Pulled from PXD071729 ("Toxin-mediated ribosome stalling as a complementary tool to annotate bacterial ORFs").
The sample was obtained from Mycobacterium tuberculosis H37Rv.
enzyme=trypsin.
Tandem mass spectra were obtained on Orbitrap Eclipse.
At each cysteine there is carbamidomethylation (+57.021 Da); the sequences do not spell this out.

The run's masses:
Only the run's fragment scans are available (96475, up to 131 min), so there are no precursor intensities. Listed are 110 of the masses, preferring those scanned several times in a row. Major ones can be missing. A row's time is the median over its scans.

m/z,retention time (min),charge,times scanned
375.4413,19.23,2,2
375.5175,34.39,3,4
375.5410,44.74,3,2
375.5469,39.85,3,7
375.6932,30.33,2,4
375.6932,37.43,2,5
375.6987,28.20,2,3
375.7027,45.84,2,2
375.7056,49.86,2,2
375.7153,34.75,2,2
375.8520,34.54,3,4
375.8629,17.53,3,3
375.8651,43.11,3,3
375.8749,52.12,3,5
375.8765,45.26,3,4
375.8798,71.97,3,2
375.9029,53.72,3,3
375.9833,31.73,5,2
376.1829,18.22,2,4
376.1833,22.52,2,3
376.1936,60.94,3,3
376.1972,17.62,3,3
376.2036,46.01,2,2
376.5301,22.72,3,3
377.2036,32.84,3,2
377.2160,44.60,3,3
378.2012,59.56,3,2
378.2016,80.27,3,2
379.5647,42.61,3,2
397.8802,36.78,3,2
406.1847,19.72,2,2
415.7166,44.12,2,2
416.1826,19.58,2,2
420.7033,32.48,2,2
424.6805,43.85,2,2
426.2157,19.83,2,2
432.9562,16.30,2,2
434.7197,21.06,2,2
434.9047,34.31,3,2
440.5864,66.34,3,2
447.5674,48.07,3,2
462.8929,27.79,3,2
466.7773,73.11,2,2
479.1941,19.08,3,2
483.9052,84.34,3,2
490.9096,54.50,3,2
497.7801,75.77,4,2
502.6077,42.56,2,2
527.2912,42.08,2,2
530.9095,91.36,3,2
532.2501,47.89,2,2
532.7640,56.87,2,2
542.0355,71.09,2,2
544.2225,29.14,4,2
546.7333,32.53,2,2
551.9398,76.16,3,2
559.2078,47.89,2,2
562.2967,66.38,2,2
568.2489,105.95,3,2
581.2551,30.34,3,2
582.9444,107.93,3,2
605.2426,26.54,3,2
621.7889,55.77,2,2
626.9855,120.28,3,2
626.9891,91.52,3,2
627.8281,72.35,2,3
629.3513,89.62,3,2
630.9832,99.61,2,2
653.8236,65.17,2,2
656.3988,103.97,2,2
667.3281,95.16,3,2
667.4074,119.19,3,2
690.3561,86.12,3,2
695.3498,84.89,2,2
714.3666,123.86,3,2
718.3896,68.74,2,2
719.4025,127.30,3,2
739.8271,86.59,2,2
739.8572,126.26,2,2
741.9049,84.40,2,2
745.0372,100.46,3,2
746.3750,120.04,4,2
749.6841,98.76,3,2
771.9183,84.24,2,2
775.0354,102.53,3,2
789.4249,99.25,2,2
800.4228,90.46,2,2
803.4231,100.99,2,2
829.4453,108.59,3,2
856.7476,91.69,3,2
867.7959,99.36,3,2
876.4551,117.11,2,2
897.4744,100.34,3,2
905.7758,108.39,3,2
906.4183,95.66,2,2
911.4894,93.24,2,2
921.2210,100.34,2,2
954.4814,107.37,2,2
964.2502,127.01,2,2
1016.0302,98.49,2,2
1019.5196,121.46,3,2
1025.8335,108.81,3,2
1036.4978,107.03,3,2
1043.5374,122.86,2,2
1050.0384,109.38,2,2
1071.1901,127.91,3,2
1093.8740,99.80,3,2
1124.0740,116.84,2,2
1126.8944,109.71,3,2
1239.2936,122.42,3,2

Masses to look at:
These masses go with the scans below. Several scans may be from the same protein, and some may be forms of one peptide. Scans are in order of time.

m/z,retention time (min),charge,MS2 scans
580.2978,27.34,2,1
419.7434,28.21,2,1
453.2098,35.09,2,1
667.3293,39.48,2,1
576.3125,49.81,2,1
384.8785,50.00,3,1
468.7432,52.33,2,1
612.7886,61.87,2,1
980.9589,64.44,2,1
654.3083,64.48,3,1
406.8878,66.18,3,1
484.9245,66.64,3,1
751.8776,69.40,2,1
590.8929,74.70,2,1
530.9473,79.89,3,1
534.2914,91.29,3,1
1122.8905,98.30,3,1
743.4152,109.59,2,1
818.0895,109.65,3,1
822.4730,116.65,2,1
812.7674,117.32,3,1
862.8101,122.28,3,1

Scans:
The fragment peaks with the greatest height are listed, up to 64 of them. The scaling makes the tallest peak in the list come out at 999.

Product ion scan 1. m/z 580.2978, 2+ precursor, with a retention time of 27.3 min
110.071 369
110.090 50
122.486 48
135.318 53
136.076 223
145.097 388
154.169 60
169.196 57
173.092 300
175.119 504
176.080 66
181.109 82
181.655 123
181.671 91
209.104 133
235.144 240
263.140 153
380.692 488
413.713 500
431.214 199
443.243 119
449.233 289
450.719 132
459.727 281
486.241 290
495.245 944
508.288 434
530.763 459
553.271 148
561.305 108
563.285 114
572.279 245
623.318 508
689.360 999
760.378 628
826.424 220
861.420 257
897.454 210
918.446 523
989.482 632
Interpreted peaks: {"imm H": 110.071, "imm Y": 136.076, "y1": 175.119, "a2": 235.144, "b2": 263.140, "y8++": 413.713, "y9++": 449.233, "y10++": 530.763, "y5": 561.305, "y7": 689.360, "y8": 826.424, "y9": 897.454}
Assignment: VYAHGATAVDR (prob. 95%)
Further peaks fit a co-eluting peptide: TAAGTHDYAVR/2 at m/z 581.29, with b2 173.092, y4 508.288, y5 623.318, y6 760.378, y7 861.420, y8 918.446, y9 989.482

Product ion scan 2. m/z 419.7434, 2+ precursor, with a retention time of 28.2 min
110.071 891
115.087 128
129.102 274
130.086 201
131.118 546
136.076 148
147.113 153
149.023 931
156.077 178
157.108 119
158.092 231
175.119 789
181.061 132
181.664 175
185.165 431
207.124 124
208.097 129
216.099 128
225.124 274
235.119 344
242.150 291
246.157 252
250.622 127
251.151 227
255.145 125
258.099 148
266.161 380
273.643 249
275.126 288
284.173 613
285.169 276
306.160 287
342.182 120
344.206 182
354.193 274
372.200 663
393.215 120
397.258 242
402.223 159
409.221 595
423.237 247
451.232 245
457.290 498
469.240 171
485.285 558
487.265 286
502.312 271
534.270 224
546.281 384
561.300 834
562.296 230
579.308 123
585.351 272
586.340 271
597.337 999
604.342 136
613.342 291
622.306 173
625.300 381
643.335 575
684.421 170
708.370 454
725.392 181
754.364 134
Interpreted peaks: {"imm H": 110.071, "y1-H2O": 129.102, "y1-NH3": 130.086, "y1": 147.113, "b2-NH3": 225.124, "b2": 242.150, "y2-H2O": 266.161, "y2": 284.173, "y6-H2O++": 354.193, "y3": 397.258, "int. AELH": 451.232, "y5": 597.337, "y6-NH3": 708.370, "y6": 725.392}
Assignment: LQAELHK (prob. 99%)

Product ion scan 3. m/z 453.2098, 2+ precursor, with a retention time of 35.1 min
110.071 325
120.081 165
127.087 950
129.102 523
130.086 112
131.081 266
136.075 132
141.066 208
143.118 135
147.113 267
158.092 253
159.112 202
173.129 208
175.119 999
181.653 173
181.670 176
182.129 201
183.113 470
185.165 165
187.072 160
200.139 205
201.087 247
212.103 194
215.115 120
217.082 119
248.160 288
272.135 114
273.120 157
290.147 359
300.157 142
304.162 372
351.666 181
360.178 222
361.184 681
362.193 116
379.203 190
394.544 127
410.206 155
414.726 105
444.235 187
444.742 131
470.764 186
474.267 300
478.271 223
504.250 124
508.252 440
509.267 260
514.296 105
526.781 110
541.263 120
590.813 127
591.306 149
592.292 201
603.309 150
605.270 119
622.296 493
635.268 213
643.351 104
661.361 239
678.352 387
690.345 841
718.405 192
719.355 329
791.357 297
Interpreted peaks: {"imm F": 120.081, "y1-NH3": 158.092, "y1": 175.119, "b2": 187.072, "y2-H2O": 272.135, "y2-NH3": 273.120, "y2": 290.147, "y6-NH3++": 351.666, "y6++": 360.178, "y3": 361.184, "y4": 508.252, "y5-NH3": 605.270, "y5": 622.296, "y6": 719.355}
Assignment: ADPNFADR (prob. 99%)

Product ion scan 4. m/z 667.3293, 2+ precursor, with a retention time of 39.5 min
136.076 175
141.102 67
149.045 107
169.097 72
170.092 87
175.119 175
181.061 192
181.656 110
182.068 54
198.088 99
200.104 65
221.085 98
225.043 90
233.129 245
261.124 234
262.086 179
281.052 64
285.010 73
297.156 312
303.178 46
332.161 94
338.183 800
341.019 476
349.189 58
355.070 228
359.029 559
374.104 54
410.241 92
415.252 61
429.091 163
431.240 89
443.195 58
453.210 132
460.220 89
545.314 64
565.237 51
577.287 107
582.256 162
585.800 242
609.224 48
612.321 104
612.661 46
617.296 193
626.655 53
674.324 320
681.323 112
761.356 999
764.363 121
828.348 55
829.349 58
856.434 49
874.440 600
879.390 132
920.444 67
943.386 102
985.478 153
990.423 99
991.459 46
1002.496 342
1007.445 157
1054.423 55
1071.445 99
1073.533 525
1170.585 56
Interpreted peaks: {"imm Y": 136.076, "int. PA-CO": 141.102, "int. PA": 169.097, "y1": 175.119, "int. AQ": 200.104, "a2": 233.129, "b2": 261.124, "int. PAQ": 297.156, "y2": 303.178, "b3": 332.161, "int. PAQL": 410.241, "y3": 431.240, "b4-NH3": 443.195, "b4": 460.220, "y11-NH3++": 577.287, "y11++": 585.800, "y5": 617.296, "y6": 674.324, "y7": 761.356, "y8-H2O": 856.434, "y8": 874.440, "y9-NH3": 985.478, "y9": 1002.496, "y10": 1073.533, "y11": 1170.585}
Assignment: YPAQLSGGEQQR (prob. 99%)
Further peaks fit a co-eluting peptide: NM(ox)QDM(ox)VEDYR/2 at m/z 666.76, with b2 262.086, y2 338.183, y3 453.210, y4 582.256, y5 681.323, y7 943.386, y8 1071.445

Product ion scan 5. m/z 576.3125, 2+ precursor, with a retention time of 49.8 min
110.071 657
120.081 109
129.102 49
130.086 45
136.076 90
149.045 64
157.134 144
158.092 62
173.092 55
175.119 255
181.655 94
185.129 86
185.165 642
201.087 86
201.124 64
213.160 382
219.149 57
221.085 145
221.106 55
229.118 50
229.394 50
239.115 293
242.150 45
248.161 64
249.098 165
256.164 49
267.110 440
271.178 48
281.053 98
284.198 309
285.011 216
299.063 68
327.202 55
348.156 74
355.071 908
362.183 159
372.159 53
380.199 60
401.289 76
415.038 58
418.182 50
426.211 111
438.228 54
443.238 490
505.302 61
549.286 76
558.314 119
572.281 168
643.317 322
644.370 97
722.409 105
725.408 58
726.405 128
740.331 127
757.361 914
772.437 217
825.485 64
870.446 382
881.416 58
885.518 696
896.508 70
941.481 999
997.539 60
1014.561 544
Interpreted peaks: {"imm H": 110.071, "y1-NH3": 158.092, "y1": 175.119, "a2": 239.115, "b2-H2O": 249.098, "b2": 267.110, "y2-NH3": 271.178, "b3-H2O": 362.183, "b3": 380.199, "y3": 401.289, "y5": 644.370, "y6": 772.437, "y7": 885.518, "y8-NH3": 997.539, "y8": 1014.561}
Assignment: HELQNEILR (prob. 99%)

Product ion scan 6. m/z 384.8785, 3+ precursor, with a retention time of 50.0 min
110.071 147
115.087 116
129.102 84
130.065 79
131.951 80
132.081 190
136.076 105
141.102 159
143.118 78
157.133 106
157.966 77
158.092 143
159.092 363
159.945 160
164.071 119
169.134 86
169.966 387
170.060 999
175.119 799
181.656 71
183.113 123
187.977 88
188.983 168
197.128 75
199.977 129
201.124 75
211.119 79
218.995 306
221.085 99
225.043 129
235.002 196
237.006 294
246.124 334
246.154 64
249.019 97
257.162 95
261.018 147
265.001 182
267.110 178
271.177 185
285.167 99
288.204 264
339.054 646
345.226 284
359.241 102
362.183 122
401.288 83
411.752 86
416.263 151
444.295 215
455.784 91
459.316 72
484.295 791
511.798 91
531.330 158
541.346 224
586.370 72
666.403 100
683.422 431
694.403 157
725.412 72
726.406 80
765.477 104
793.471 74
Interpreted peaks: {"imm H": 110.071, "y1-NH3": 158.092, "y1": 175.119, "b2": 267.110, "y2-NH3": 271.177, "y2": 288.204, "b3-H2O": 362.183, "y3": 401.288}
Assignment: HELQNEILR picked at isotope +1 (prob. 95%)

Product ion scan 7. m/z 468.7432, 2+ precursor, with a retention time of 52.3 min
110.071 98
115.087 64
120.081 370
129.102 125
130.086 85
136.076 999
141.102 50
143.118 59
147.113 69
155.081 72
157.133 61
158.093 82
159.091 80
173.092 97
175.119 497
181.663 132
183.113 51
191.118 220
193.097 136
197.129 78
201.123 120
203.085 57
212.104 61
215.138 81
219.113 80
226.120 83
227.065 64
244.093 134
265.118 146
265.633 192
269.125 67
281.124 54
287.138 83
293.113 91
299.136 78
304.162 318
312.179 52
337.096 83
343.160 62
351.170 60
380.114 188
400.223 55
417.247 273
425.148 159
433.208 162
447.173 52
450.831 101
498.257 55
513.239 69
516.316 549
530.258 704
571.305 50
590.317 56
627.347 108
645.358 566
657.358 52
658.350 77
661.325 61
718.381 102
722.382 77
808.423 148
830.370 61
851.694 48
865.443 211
Interpreted peaks: {"imm Y": 136.076, "y1-NH3": 158.093, "y1": 175.119, "int. YE-CO": 265.118, "y2-NH3": 287.138, "int. YE": 293.113, "y2": 304.162, "y3-NH3": 400.223, "y3": 417.247, "y4": 516.316, "y5-H2O": 627.347, "y5": 645.358, "y6": 808.423, "y7": 865.443}
Assignment: AGYEVLER (prob. 99%)

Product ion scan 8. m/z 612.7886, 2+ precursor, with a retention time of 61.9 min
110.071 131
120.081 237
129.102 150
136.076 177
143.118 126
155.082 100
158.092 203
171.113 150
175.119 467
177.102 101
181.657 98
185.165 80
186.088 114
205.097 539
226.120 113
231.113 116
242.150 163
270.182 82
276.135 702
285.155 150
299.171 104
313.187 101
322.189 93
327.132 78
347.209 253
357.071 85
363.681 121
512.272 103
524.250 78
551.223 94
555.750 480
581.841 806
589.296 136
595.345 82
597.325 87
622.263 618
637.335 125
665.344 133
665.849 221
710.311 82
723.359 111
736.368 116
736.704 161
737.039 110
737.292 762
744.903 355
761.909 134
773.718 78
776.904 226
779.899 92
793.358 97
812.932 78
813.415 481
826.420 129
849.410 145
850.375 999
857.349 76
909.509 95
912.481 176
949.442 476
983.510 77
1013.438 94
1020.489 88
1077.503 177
Interpreted peaks: {"imm F": 120.081, "int. AV-CO": 143.118, "y1-NH3": 158.092, "int. AV": 171.113, "y1": 175.119, "a2": 177.102, "b2": 205.097, "b3": 276.135, "y4": 551.223, "y5": 622.263, "y6": 737.292, "y7": 850.375, "y8": 949.442, "y9": 1020.489, "y10": 1077.503}
Assignment: FGAVLDATCDR (prob. 99%)

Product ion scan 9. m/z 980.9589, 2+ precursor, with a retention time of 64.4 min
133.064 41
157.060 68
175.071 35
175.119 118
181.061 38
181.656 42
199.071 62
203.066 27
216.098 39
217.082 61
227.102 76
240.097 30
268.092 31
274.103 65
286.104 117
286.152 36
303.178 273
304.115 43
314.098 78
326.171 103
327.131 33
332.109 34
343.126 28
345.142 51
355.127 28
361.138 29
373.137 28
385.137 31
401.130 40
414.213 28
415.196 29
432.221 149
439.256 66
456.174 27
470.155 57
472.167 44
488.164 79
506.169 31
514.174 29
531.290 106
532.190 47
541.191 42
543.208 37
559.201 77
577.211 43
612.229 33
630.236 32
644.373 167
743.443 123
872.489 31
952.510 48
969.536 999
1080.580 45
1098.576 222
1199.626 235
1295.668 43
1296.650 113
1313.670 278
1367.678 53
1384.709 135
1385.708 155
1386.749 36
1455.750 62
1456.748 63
Interpreted peaks: {"b2-H2O": 157.060, "b2": 175.071, "y1": 175.119, "int. SE-H2O": 199.071, "int. SD": 203.066, "int. NT": 216.098, "int. SE": 217.082, "int. EP": 227.102, "int. SDA": 274.103, "b3-H2O": 286.104, "y2-NH3": 286.152, "y2": 303.178, "b3": 304.115, "int. ESD-H2O": 314.098, "int. PEV": 326.171, "int. NTE-H2O": 327.131, "int. ESD": 332.109, "int. NTE": 345.142, "b4-H2O": 373.137, "y3-H2O": 414.213, "y3-NH3": 415.196, "y3": 432.221, "int. PEVL": 439.256, "b5-H2O": 488.164, "b5": 506.169, "y4": 531.290, "b6-H2O": 559.201, "b6": 577.211, "b7-H2O": 630.236, "y5": 644.373, "y6": 743.443, "y7": 872.489, "y8-NH3": 952.510, "y8": 969.536, "y9-H2O": 1080.580, "y9": 1098.576, "y10": 1199.626, "y11-H2O": 1295.668, "y11-NH3": 1296.650, "y11": 1313.670, "y12-NH3": 1367.678, "y12": 1384.709, "y12 iso1": 1385.708, "y13": 1455.750, "y13 iso1": 1456.748}
Assignment: SSESDAANTEPEVLVEQR (prob. 99%)

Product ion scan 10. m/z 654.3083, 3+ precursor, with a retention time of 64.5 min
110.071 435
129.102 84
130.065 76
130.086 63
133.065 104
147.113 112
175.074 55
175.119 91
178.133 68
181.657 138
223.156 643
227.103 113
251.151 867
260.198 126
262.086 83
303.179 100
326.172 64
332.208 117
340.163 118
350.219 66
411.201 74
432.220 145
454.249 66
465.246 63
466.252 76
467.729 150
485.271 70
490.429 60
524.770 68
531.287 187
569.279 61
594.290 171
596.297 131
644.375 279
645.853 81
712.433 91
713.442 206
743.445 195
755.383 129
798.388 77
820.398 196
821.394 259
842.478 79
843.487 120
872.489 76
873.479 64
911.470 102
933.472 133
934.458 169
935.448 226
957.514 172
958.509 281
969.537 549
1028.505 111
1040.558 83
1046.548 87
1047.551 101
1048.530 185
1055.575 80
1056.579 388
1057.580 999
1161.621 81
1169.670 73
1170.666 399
Same neutral mass as scan 9, in a different charge state and at about the same time. The peaks in common include that scan's y1, y2, y3, y4, y5, y6, y7 and y8.
Interpreted peaks: {"b2": 175.074, "y1": 175.119, "y2": 303.179, "y3": 432.220, "y8++": 485.271, "y4": 531.287, "y5": 644.375, "y6": 743.445, "y15-H2O++": 820.398, "y7": 872.489, "y8": 969.537}
Assignment: SSESDAANTEPEVLVEQR (prob. 99%)
Further peaks fit a co-eluting peptide: HLVDEPQNLIK/2 at m/z 653.36, with y1 147.113, b2 251.151, y2 260.198, b3 350.219, b4 465.246, b5 594.290, y6 712.433, y9 1055.575

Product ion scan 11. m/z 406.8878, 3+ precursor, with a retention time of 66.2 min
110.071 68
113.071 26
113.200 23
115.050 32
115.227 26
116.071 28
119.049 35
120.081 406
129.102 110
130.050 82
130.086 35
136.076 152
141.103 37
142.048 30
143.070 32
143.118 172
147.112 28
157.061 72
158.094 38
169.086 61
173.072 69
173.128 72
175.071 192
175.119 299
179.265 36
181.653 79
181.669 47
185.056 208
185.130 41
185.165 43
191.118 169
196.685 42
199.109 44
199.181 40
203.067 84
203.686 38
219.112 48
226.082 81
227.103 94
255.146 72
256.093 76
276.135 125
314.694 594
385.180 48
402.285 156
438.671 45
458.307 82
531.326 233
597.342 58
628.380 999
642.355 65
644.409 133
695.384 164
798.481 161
Interpreted peaks: {"imm F": 120.081, "y1-NH3": 158.094, "a2": 175.071, "y1": 175.119, "b2-H2O": 185.056, "int. AF-CO": 191.118, "int. PE-CO": 199.109, "b2": 203.067, "int. AF": 219.112, "int. PE": 227.103, "b3-H2O": 256.093, "int. AFG": 276.135, "y5++": 314.694, "y3": 402.285, "y4": 531.326, "y5": 628.380, "y7": 798.481}
Assignment: DSAFGIPEVKR (prob. 99%)

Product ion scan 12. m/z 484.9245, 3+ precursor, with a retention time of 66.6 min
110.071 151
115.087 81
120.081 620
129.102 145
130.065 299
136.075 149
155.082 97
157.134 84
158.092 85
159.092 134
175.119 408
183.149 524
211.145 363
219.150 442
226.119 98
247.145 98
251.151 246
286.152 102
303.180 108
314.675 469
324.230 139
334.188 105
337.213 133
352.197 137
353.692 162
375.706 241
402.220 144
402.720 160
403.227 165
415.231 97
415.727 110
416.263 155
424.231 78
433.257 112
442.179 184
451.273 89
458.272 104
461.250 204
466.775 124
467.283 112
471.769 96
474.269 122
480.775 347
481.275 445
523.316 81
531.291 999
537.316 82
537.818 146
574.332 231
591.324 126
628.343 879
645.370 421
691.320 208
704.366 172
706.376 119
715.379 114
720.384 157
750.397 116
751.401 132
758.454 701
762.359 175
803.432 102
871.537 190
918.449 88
Interpreted peaks: {"imm H": 110.071, "y1-NH3": 158.092, "imm W": 159.092, "y1": 175.119, "int. PGA": 226.119, "b2": 251.151, "y6++": 314.675, "b3-H2O": 334.188, "b3": 352.197, "y3": 403.227, "b4-H2O": 433.257, "b4": 451.273, "y4": 474.269, "y5": 531.291, "y6": 628.343, "y7": 715.379, "b6-H2O": 720.384}
Assignment: LHTVWTSPGAIDR (prob. 99%)

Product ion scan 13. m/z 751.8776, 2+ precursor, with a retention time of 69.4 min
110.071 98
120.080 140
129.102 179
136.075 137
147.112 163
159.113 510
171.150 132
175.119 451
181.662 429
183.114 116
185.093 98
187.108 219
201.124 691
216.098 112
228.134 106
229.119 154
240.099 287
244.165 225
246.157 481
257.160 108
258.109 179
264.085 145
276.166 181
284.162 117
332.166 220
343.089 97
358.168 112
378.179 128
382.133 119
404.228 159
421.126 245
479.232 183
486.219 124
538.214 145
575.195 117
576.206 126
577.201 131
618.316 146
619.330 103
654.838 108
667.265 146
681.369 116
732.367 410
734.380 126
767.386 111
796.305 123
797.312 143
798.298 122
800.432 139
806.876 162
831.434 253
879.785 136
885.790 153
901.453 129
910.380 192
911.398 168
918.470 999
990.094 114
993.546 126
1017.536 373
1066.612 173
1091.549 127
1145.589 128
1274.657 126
Interpreted peaks: {"y1": 175.119, "a2": 201.124, "b2": 229.119, "y2": 246.157, "b3": 358.168, "b4": 486.219, "y6": 618.316, "y7": 732.367, "y8": 831.434, "y9-NH3": 901.453, "y9": 918.470, "y10": 1017.536, "y11": 1145.589, "y12": 1274.657}
Assignment: DIEQVSVNGLSDAR (prob. 99%)

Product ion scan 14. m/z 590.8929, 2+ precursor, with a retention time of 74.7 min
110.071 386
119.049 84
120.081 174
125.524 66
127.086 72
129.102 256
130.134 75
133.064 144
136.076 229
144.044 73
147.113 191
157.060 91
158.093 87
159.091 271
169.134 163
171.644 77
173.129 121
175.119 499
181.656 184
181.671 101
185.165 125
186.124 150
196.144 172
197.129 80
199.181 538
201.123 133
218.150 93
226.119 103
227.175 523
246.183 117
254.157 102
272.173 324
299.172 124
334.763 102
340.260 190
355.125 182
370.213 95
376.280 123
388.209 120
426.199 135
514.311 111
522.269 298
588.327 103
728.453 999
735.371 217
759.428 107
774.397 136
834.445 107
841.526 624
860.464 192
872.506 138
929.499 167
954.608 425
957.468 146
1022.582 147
Interpreted peaks: {"y1-H2O": 129.102, "y1": 147.113, "a2": 199.181, "b2": 227.175, "b3": 340.260, "y4": 514.311, "y7": 841.526, "y8": 954.608}
Assignment: ILIITINRPK (prob. 99%)

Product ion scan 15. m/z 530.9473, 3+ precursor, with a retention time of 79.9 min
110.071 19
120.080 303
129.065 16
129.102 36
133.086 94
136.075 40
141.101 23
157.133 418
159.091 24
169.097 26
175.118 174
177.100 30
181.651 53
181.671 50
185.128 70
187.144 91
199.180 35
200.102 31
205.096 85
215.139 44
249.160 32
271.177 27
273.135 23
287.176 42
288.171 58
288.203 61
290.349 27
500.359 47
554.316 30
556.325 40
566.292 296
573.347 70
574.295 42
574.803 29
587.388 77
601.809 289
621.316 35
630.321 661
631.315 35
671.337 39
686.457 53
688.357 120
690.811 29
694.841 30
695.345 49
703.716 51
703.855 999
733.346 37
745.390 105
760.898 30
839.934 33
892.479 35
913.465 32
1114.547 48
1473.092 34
Interpreted peaks: {"imm F": 120.080, "int. GA": 129.065, "a2": 157.133, "y1": 175.118, "int. FG-CO": 177.100, "b2": 185.128, "int. FG": 205.096, "y4++": 287.176, "y4-NH3": 556.325, "y10++": 566.292, "y4": 573.347, "b7": 574.295, "y11++": 601.809, "y12-H2O++": 621.316, "y12++": 630.321, "y13-H2O++": 694.841, "y13-NH3++": 695.345, "y13++": 703.855, "y7-NH3": 913.465, "y10-NH3": 1114.547}
Assignment: AIFGAGGSELDELRR (prob. 99%)

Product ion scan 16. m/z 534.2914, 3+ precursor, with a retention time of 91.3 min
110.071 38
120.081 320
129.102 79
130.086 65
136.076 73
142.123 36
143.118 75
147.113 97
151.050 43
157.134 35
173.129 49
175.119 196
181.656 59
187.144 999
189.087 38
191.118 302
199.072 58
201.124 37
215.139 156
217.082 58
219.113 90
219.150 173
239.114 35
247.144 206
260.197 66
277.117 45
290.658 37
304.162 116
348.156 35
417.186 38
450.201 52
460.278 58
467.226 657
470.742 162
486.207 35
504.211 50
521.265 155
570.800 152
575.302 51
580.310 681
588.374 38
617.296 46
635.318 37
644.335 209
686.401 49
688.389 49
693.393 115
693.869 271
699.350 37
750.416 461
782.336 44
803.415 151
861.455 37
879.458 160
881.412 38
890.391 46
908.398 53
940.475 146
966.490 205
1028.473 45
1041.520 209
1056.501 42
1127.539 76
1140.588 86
Interpreted peaks: {"imm H": 110.071, "imm F": 120.081, "y1-H2O": 129.102, "y1-NH3": 130.086, "y1": 147.113, "int. VT-CO": 173.129, "a2": 187.144, "int. VT": 201.124, "b2": 215.139, "int. VF-CO": 219.150, "int. TH": 239.114, "int. VF": 247.144, "y2": 260.197, "y4": 460.278, "y8++": 470.742, "y9++": 521.265, "y10++": 570.800, "y5": 575.302, "y11++": 644.335, "y6": 688.389, "y12++": 693.869, "y13++": 750.416, "y7": 803.415, "y8": 940.475, "y9": 1041.520, "y10": 1140.588}
Assignment: TIVFVTHDIDEALK (prob. 99%)
Further peaks fit a co-eluting peptide: AFESSLSEGLLYER/3 at m/z 534.27, with y1 175.119, b2 219.113, y2 304.162, b3 348.156, y3 467.226, y4 580.310, y5 693.393, y7 879.458, b9 908.398, y8 966.490

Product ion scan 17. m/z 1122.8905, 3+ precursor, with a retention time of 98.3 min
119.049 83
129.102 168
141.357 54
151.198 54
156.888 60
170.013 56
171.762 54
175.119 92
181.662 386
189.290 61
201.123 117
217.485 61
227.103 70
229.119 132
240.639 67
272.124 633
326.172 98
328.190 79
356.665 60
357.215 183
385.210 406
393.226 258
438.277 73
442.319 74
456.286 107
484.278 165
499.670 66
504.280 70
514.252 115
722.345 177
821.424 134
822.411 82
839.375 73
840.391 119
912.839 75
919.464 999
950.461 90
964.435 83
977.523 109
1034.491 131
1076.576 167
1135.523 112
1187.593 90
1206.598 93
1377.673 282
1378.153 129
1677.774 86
Interpreted peaks: nothing assigned
Assignment: no reliable match

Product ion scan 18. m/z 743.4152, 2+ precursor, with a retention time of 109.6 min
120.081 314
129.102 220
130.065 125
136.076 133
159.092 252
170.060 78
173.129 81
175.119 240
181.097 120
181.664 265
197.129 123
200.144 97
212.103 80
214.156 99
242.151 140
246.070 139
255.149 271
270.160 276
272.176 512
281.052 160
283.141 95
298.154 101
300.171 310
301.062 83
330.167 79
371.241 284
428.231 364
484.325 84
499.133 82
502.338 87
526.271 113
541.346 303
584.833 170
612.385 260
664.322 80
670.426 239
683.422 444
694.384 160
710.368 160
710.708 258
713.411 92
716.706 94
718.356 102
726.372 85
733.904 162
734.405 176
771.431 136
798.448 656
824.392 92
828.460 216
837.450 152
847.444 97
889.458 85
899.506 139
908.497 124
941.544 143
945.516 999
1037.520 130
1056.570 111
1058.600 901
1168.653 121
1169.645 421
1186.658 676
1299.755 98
Interpreted peaks: {"imm F": 120.081, "imm W": 159.092, "y1": 175.119, "int. PV": 197.129, "int. LQ-CO": 214.156, "int. LQ": 242.151, "a2": 272.176, "b2": 300.171, "y3": 371.241, "b3": 428.231, "y4": 484.325, "y5": 541.346, "y11-H2O++": 584.833, "y6": 612.385, "y7": 683.422, "precursor-H2O++": 734.405, "y8": 798.448, "y9": 945.516, "y10": 1058.600, "y11-H2O": 1168.653, "y11": 1186.658, "y12": 1299.755}
Assignment: WLQLFDAAGLPVR (prob. 99%)

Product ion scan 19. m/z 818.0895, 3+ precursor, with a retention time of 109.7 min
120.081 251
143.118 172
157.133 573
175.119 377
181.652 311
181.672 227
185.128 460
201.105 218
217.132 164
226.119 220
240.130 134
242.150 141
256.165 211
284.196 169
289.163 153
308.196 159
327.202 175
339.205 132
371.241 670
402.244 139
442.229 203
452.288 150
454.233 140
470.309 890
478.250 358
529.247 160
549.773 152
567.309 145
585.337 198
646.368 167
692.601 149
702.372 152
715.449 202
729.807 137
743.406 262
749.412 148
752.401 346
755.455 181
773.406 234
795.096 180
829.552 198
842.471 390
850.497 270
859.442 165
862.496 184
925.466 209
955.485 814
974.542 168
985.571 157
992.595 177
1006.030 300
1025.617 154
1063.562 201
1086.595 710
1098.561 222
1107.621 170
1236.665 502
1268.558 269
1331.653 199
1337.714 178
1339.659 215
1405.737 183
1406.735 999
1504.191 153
Interpreted peaks: {"imm F": 120.081, "a2": 157.133, "y1": 175.119, "b2": 185.128, "b3": 256.165, "int. PPI": 308.196, "b4": 327.202, "b5": 442.229, "y4": 470.309, "y5": 585.337, "b8": 749.412, "y8": 842.471, "b9": 862.496, "y18++": 1006.030, "y10": 1086.595}
Assignment: ALAADPPILLM(ox)DEPFSAVDPVVR (prob. 90%)

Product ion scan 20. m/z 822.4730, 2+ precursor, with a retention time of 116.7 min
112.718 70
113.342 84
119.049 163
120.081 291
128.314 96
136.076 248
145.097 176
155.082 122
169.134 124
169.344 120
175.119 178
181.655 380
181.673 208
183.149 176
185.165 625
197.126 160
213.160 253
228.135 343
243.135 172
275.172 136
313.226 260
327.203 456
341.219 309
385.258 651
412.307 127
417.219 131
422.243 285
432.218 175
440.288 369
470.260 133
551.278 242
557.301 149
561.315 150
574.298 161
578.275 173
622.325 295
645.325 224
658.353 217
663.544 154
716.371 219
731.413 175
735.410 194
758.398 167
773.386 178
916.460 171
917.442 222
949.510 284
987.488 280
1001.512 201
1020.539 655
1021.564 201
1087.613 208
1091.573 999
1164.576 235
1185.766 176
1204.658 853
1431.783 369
Interpreted peaks: {"imm F": 120.081, "a2": 185.165, "b2": 213.160, "int. IGG": 228.135, "y2": 275.172, "b4": 327.203, "int. IGGI": 341.219, "y3": 422.243, "b5": 440.288, "y4": 551.278, "y5": 622.325, "y6": 735.410, "y8": 949.510, "y9": 1020.539, "y10": 1091.573, "y11": 1204.658, "y14": 1431.783}
Assignment: VIGGILAADVLAEFQK (prob. 99%)
Further peaks fit a co-eluting peptide: ELLPVVDTPGIELVAAEAAAAGAER/3 at m/z 821.44, with y1 175.119, b2 243.135, y4 432.218, y6 574.298, y8 716.371, y11 987.488, b10 1021.564

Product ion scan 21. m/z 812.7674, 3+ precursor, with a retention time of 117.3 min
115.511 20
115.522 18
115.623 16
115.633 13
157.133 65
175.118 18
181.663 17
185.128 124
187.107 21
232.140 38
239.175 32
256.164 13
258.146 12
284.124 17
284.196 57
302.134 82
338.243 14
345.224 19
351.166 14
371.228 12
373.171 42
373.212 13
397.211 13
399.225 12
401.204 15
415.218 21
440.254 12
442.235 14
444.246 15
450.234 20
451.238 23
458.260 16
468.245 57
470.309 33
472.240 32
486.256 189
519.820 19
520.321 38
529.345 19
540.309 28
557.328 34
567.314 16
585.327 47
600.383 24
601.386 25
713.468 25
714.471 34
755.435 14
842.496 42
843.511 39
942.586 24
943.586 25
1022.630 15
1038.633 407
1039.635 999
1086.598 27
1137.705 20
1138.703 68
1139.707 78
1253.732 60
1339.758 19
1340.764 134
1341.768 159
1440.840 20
Compared with scan 19, this peptide measures about 15.97 Da lighter. Shared peaks include scan 19's b2, b3, b5, y1, y4, y5 and y10.
Interpreted peaks: {"a2": 157.133, "y1": 175.118, "b2": 185.128, "b3": 256.164, "b5": 442.235, "y4": 470.309, "y5-H2O": 567.314, "y5": 585.327, "y7": 755.435, "y10": 1086.598}
Assignment: ALAADPPILLMDEPFSAVDPVVR (prob. 90%)
Further peaks fit a co-eluting peptide: LAVSDVPVELAALIGR/2 at m/z 811.98, with y2 232.140, b3 284.196, y3 345.224, b4 371.228, b5 486.256, y5 529.345, y6 600.383, y7 713.468, y10 1038.633, y13 1339.758

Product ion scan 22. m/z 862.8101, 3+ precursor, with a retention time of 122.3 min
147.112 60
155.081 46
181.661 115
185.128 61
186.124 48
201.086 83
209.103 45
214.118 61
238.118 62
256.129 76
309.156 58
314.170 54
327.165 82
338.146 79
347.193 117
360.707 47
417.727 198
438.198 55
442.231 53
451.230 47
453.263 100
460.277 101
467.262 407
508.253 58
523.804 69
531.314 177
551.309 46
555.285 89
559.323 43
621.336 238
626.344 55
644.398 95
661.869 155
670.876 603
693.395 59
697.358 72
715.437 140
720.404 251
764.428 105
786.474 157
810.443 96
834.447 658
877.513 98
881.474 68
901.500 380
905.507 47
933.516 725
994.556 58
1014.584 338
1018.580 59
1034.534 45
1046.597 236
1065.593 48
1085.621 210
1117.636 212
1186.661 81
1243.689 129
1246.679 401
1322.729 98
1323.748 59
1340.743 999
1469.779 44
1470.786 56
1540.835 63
Interpreted peaks: {"y1": 147.112, "int. PG": 155.081, "int. LA": 185.128, "int. VN-CO": 186.124, "int. AE": 201.086, "b2": 209.103, "int. VN": 214.118, "int. PGT-H2O": 238.118, "int. PGT": 256.129, "int. LAE": 314.170, "int. PGTA": 327.165, "b3": 338.146, "y3": 347.193, "b7++": 360.707, "b8++": 417.727, "b4": 451.230, "y4": 460.277, "b9++": 467.262, "b5": 508.253, "b10++": 523.804, "y5": 531.314, "b11++": 559.323, "b6": 621.336, "y6": 644.398, "y14-H2O++": 661.869, "y14++": 670.876, "y7": 715.437, "b7": 720.404, "y8": 786.474, "b8": 834.447, "y9": 901.500, "b9": 933.516, "y10": 1014.584, "b10": 1046.597, "y11": 1085.621, "b11": 1117.636, "y12": 1186.661, "y13": 1243.689, "b12": 1246.679, "y14-H2O": 1322.729, "y14": 1340.743, "y15": 1469.779, "y15 iso1": 1470.786, "y16": 1540.835}
Assignment: AHELGLVNVLAEPGTALDAAIALAEK (prob. 99%)

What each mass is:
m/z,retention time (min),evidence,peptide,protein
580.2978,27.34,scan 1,VYAHGATAVDR,proV
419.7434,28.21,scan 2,LQAELHK,proV
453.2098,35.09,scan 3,ADPNFADR,cyp138
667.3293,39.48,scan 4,YPAQLSGGEQQR,proV
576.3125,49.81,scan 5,HELQNEILR,proV
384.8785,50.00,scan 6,HELQNEILR picked at isotope +1,proV
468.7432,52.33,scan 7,AGYEVLER,proV
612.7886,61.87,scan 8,FGAVLDATCDR,pgsA1
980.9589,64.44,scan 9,SSESDAANTEPEVLVEQR,echA1
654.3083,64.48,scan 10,SSESDAANTEPEVLVEQR,echA1
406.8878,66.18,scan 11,DSAFGIPEVKR,echA1
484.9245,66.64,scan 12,LHTVWTSPGAIDR,pgsA1
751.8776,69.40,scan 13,DIEQVSVNGLSDAR,proV
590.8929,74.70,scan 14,ILIITINRPK,echA1
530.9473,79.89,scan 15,AIFGAGGSELDELRR,cyp138
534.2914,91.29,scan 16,TIVFVTHDIDEALK,proV
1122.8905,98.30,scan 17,unlabelled,-
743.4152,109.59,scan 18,WLQLFDAAGLPVR,proV
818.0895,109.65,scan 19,ALAADPPILLM(ox)DEPFSAVDPVVR,proV
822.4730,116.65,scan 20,VIGGILAADVLAEFQK,proV
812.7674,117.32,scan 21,ALAADPPILLMDEPFSAVDPVVR,proV
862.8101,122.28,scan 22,AHELGLVNVLAEPGTALDAAIALAEK,echA1

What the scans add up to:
- Scans 1, 2, 4, 5, 6, 7, 13, 16, 18, 19, 20 and 21: 10 peptides of ABC-type quaternary amine transporter (proV, O69724). These scans cover residues 10-20, 114-121, 132-143, 149-201, 245-271 and 348-363 of its 376 residues.
- Scans 3 and 15: 2 peptides of Putative cytochrome P450 138 (cyp138, P9WPM3). These scans cover residues 161-175 and 226-233 of its 441 residues.
- Scans 8 and 12: 2 peptides of Phosphatidylinositol phosphate synthase (pgsA1, P9WPG7). These scans cover residues 84-94 and 196-208 of its 217 residues.
- Scans 9, 10, 11, 14 and 22: 4 peptides of Enoyl-CoA hydratase EchA19 (echA1, P96404). These scans cover residues 2-19, 22-31, 129-139 and 175-200 of its 262 residues.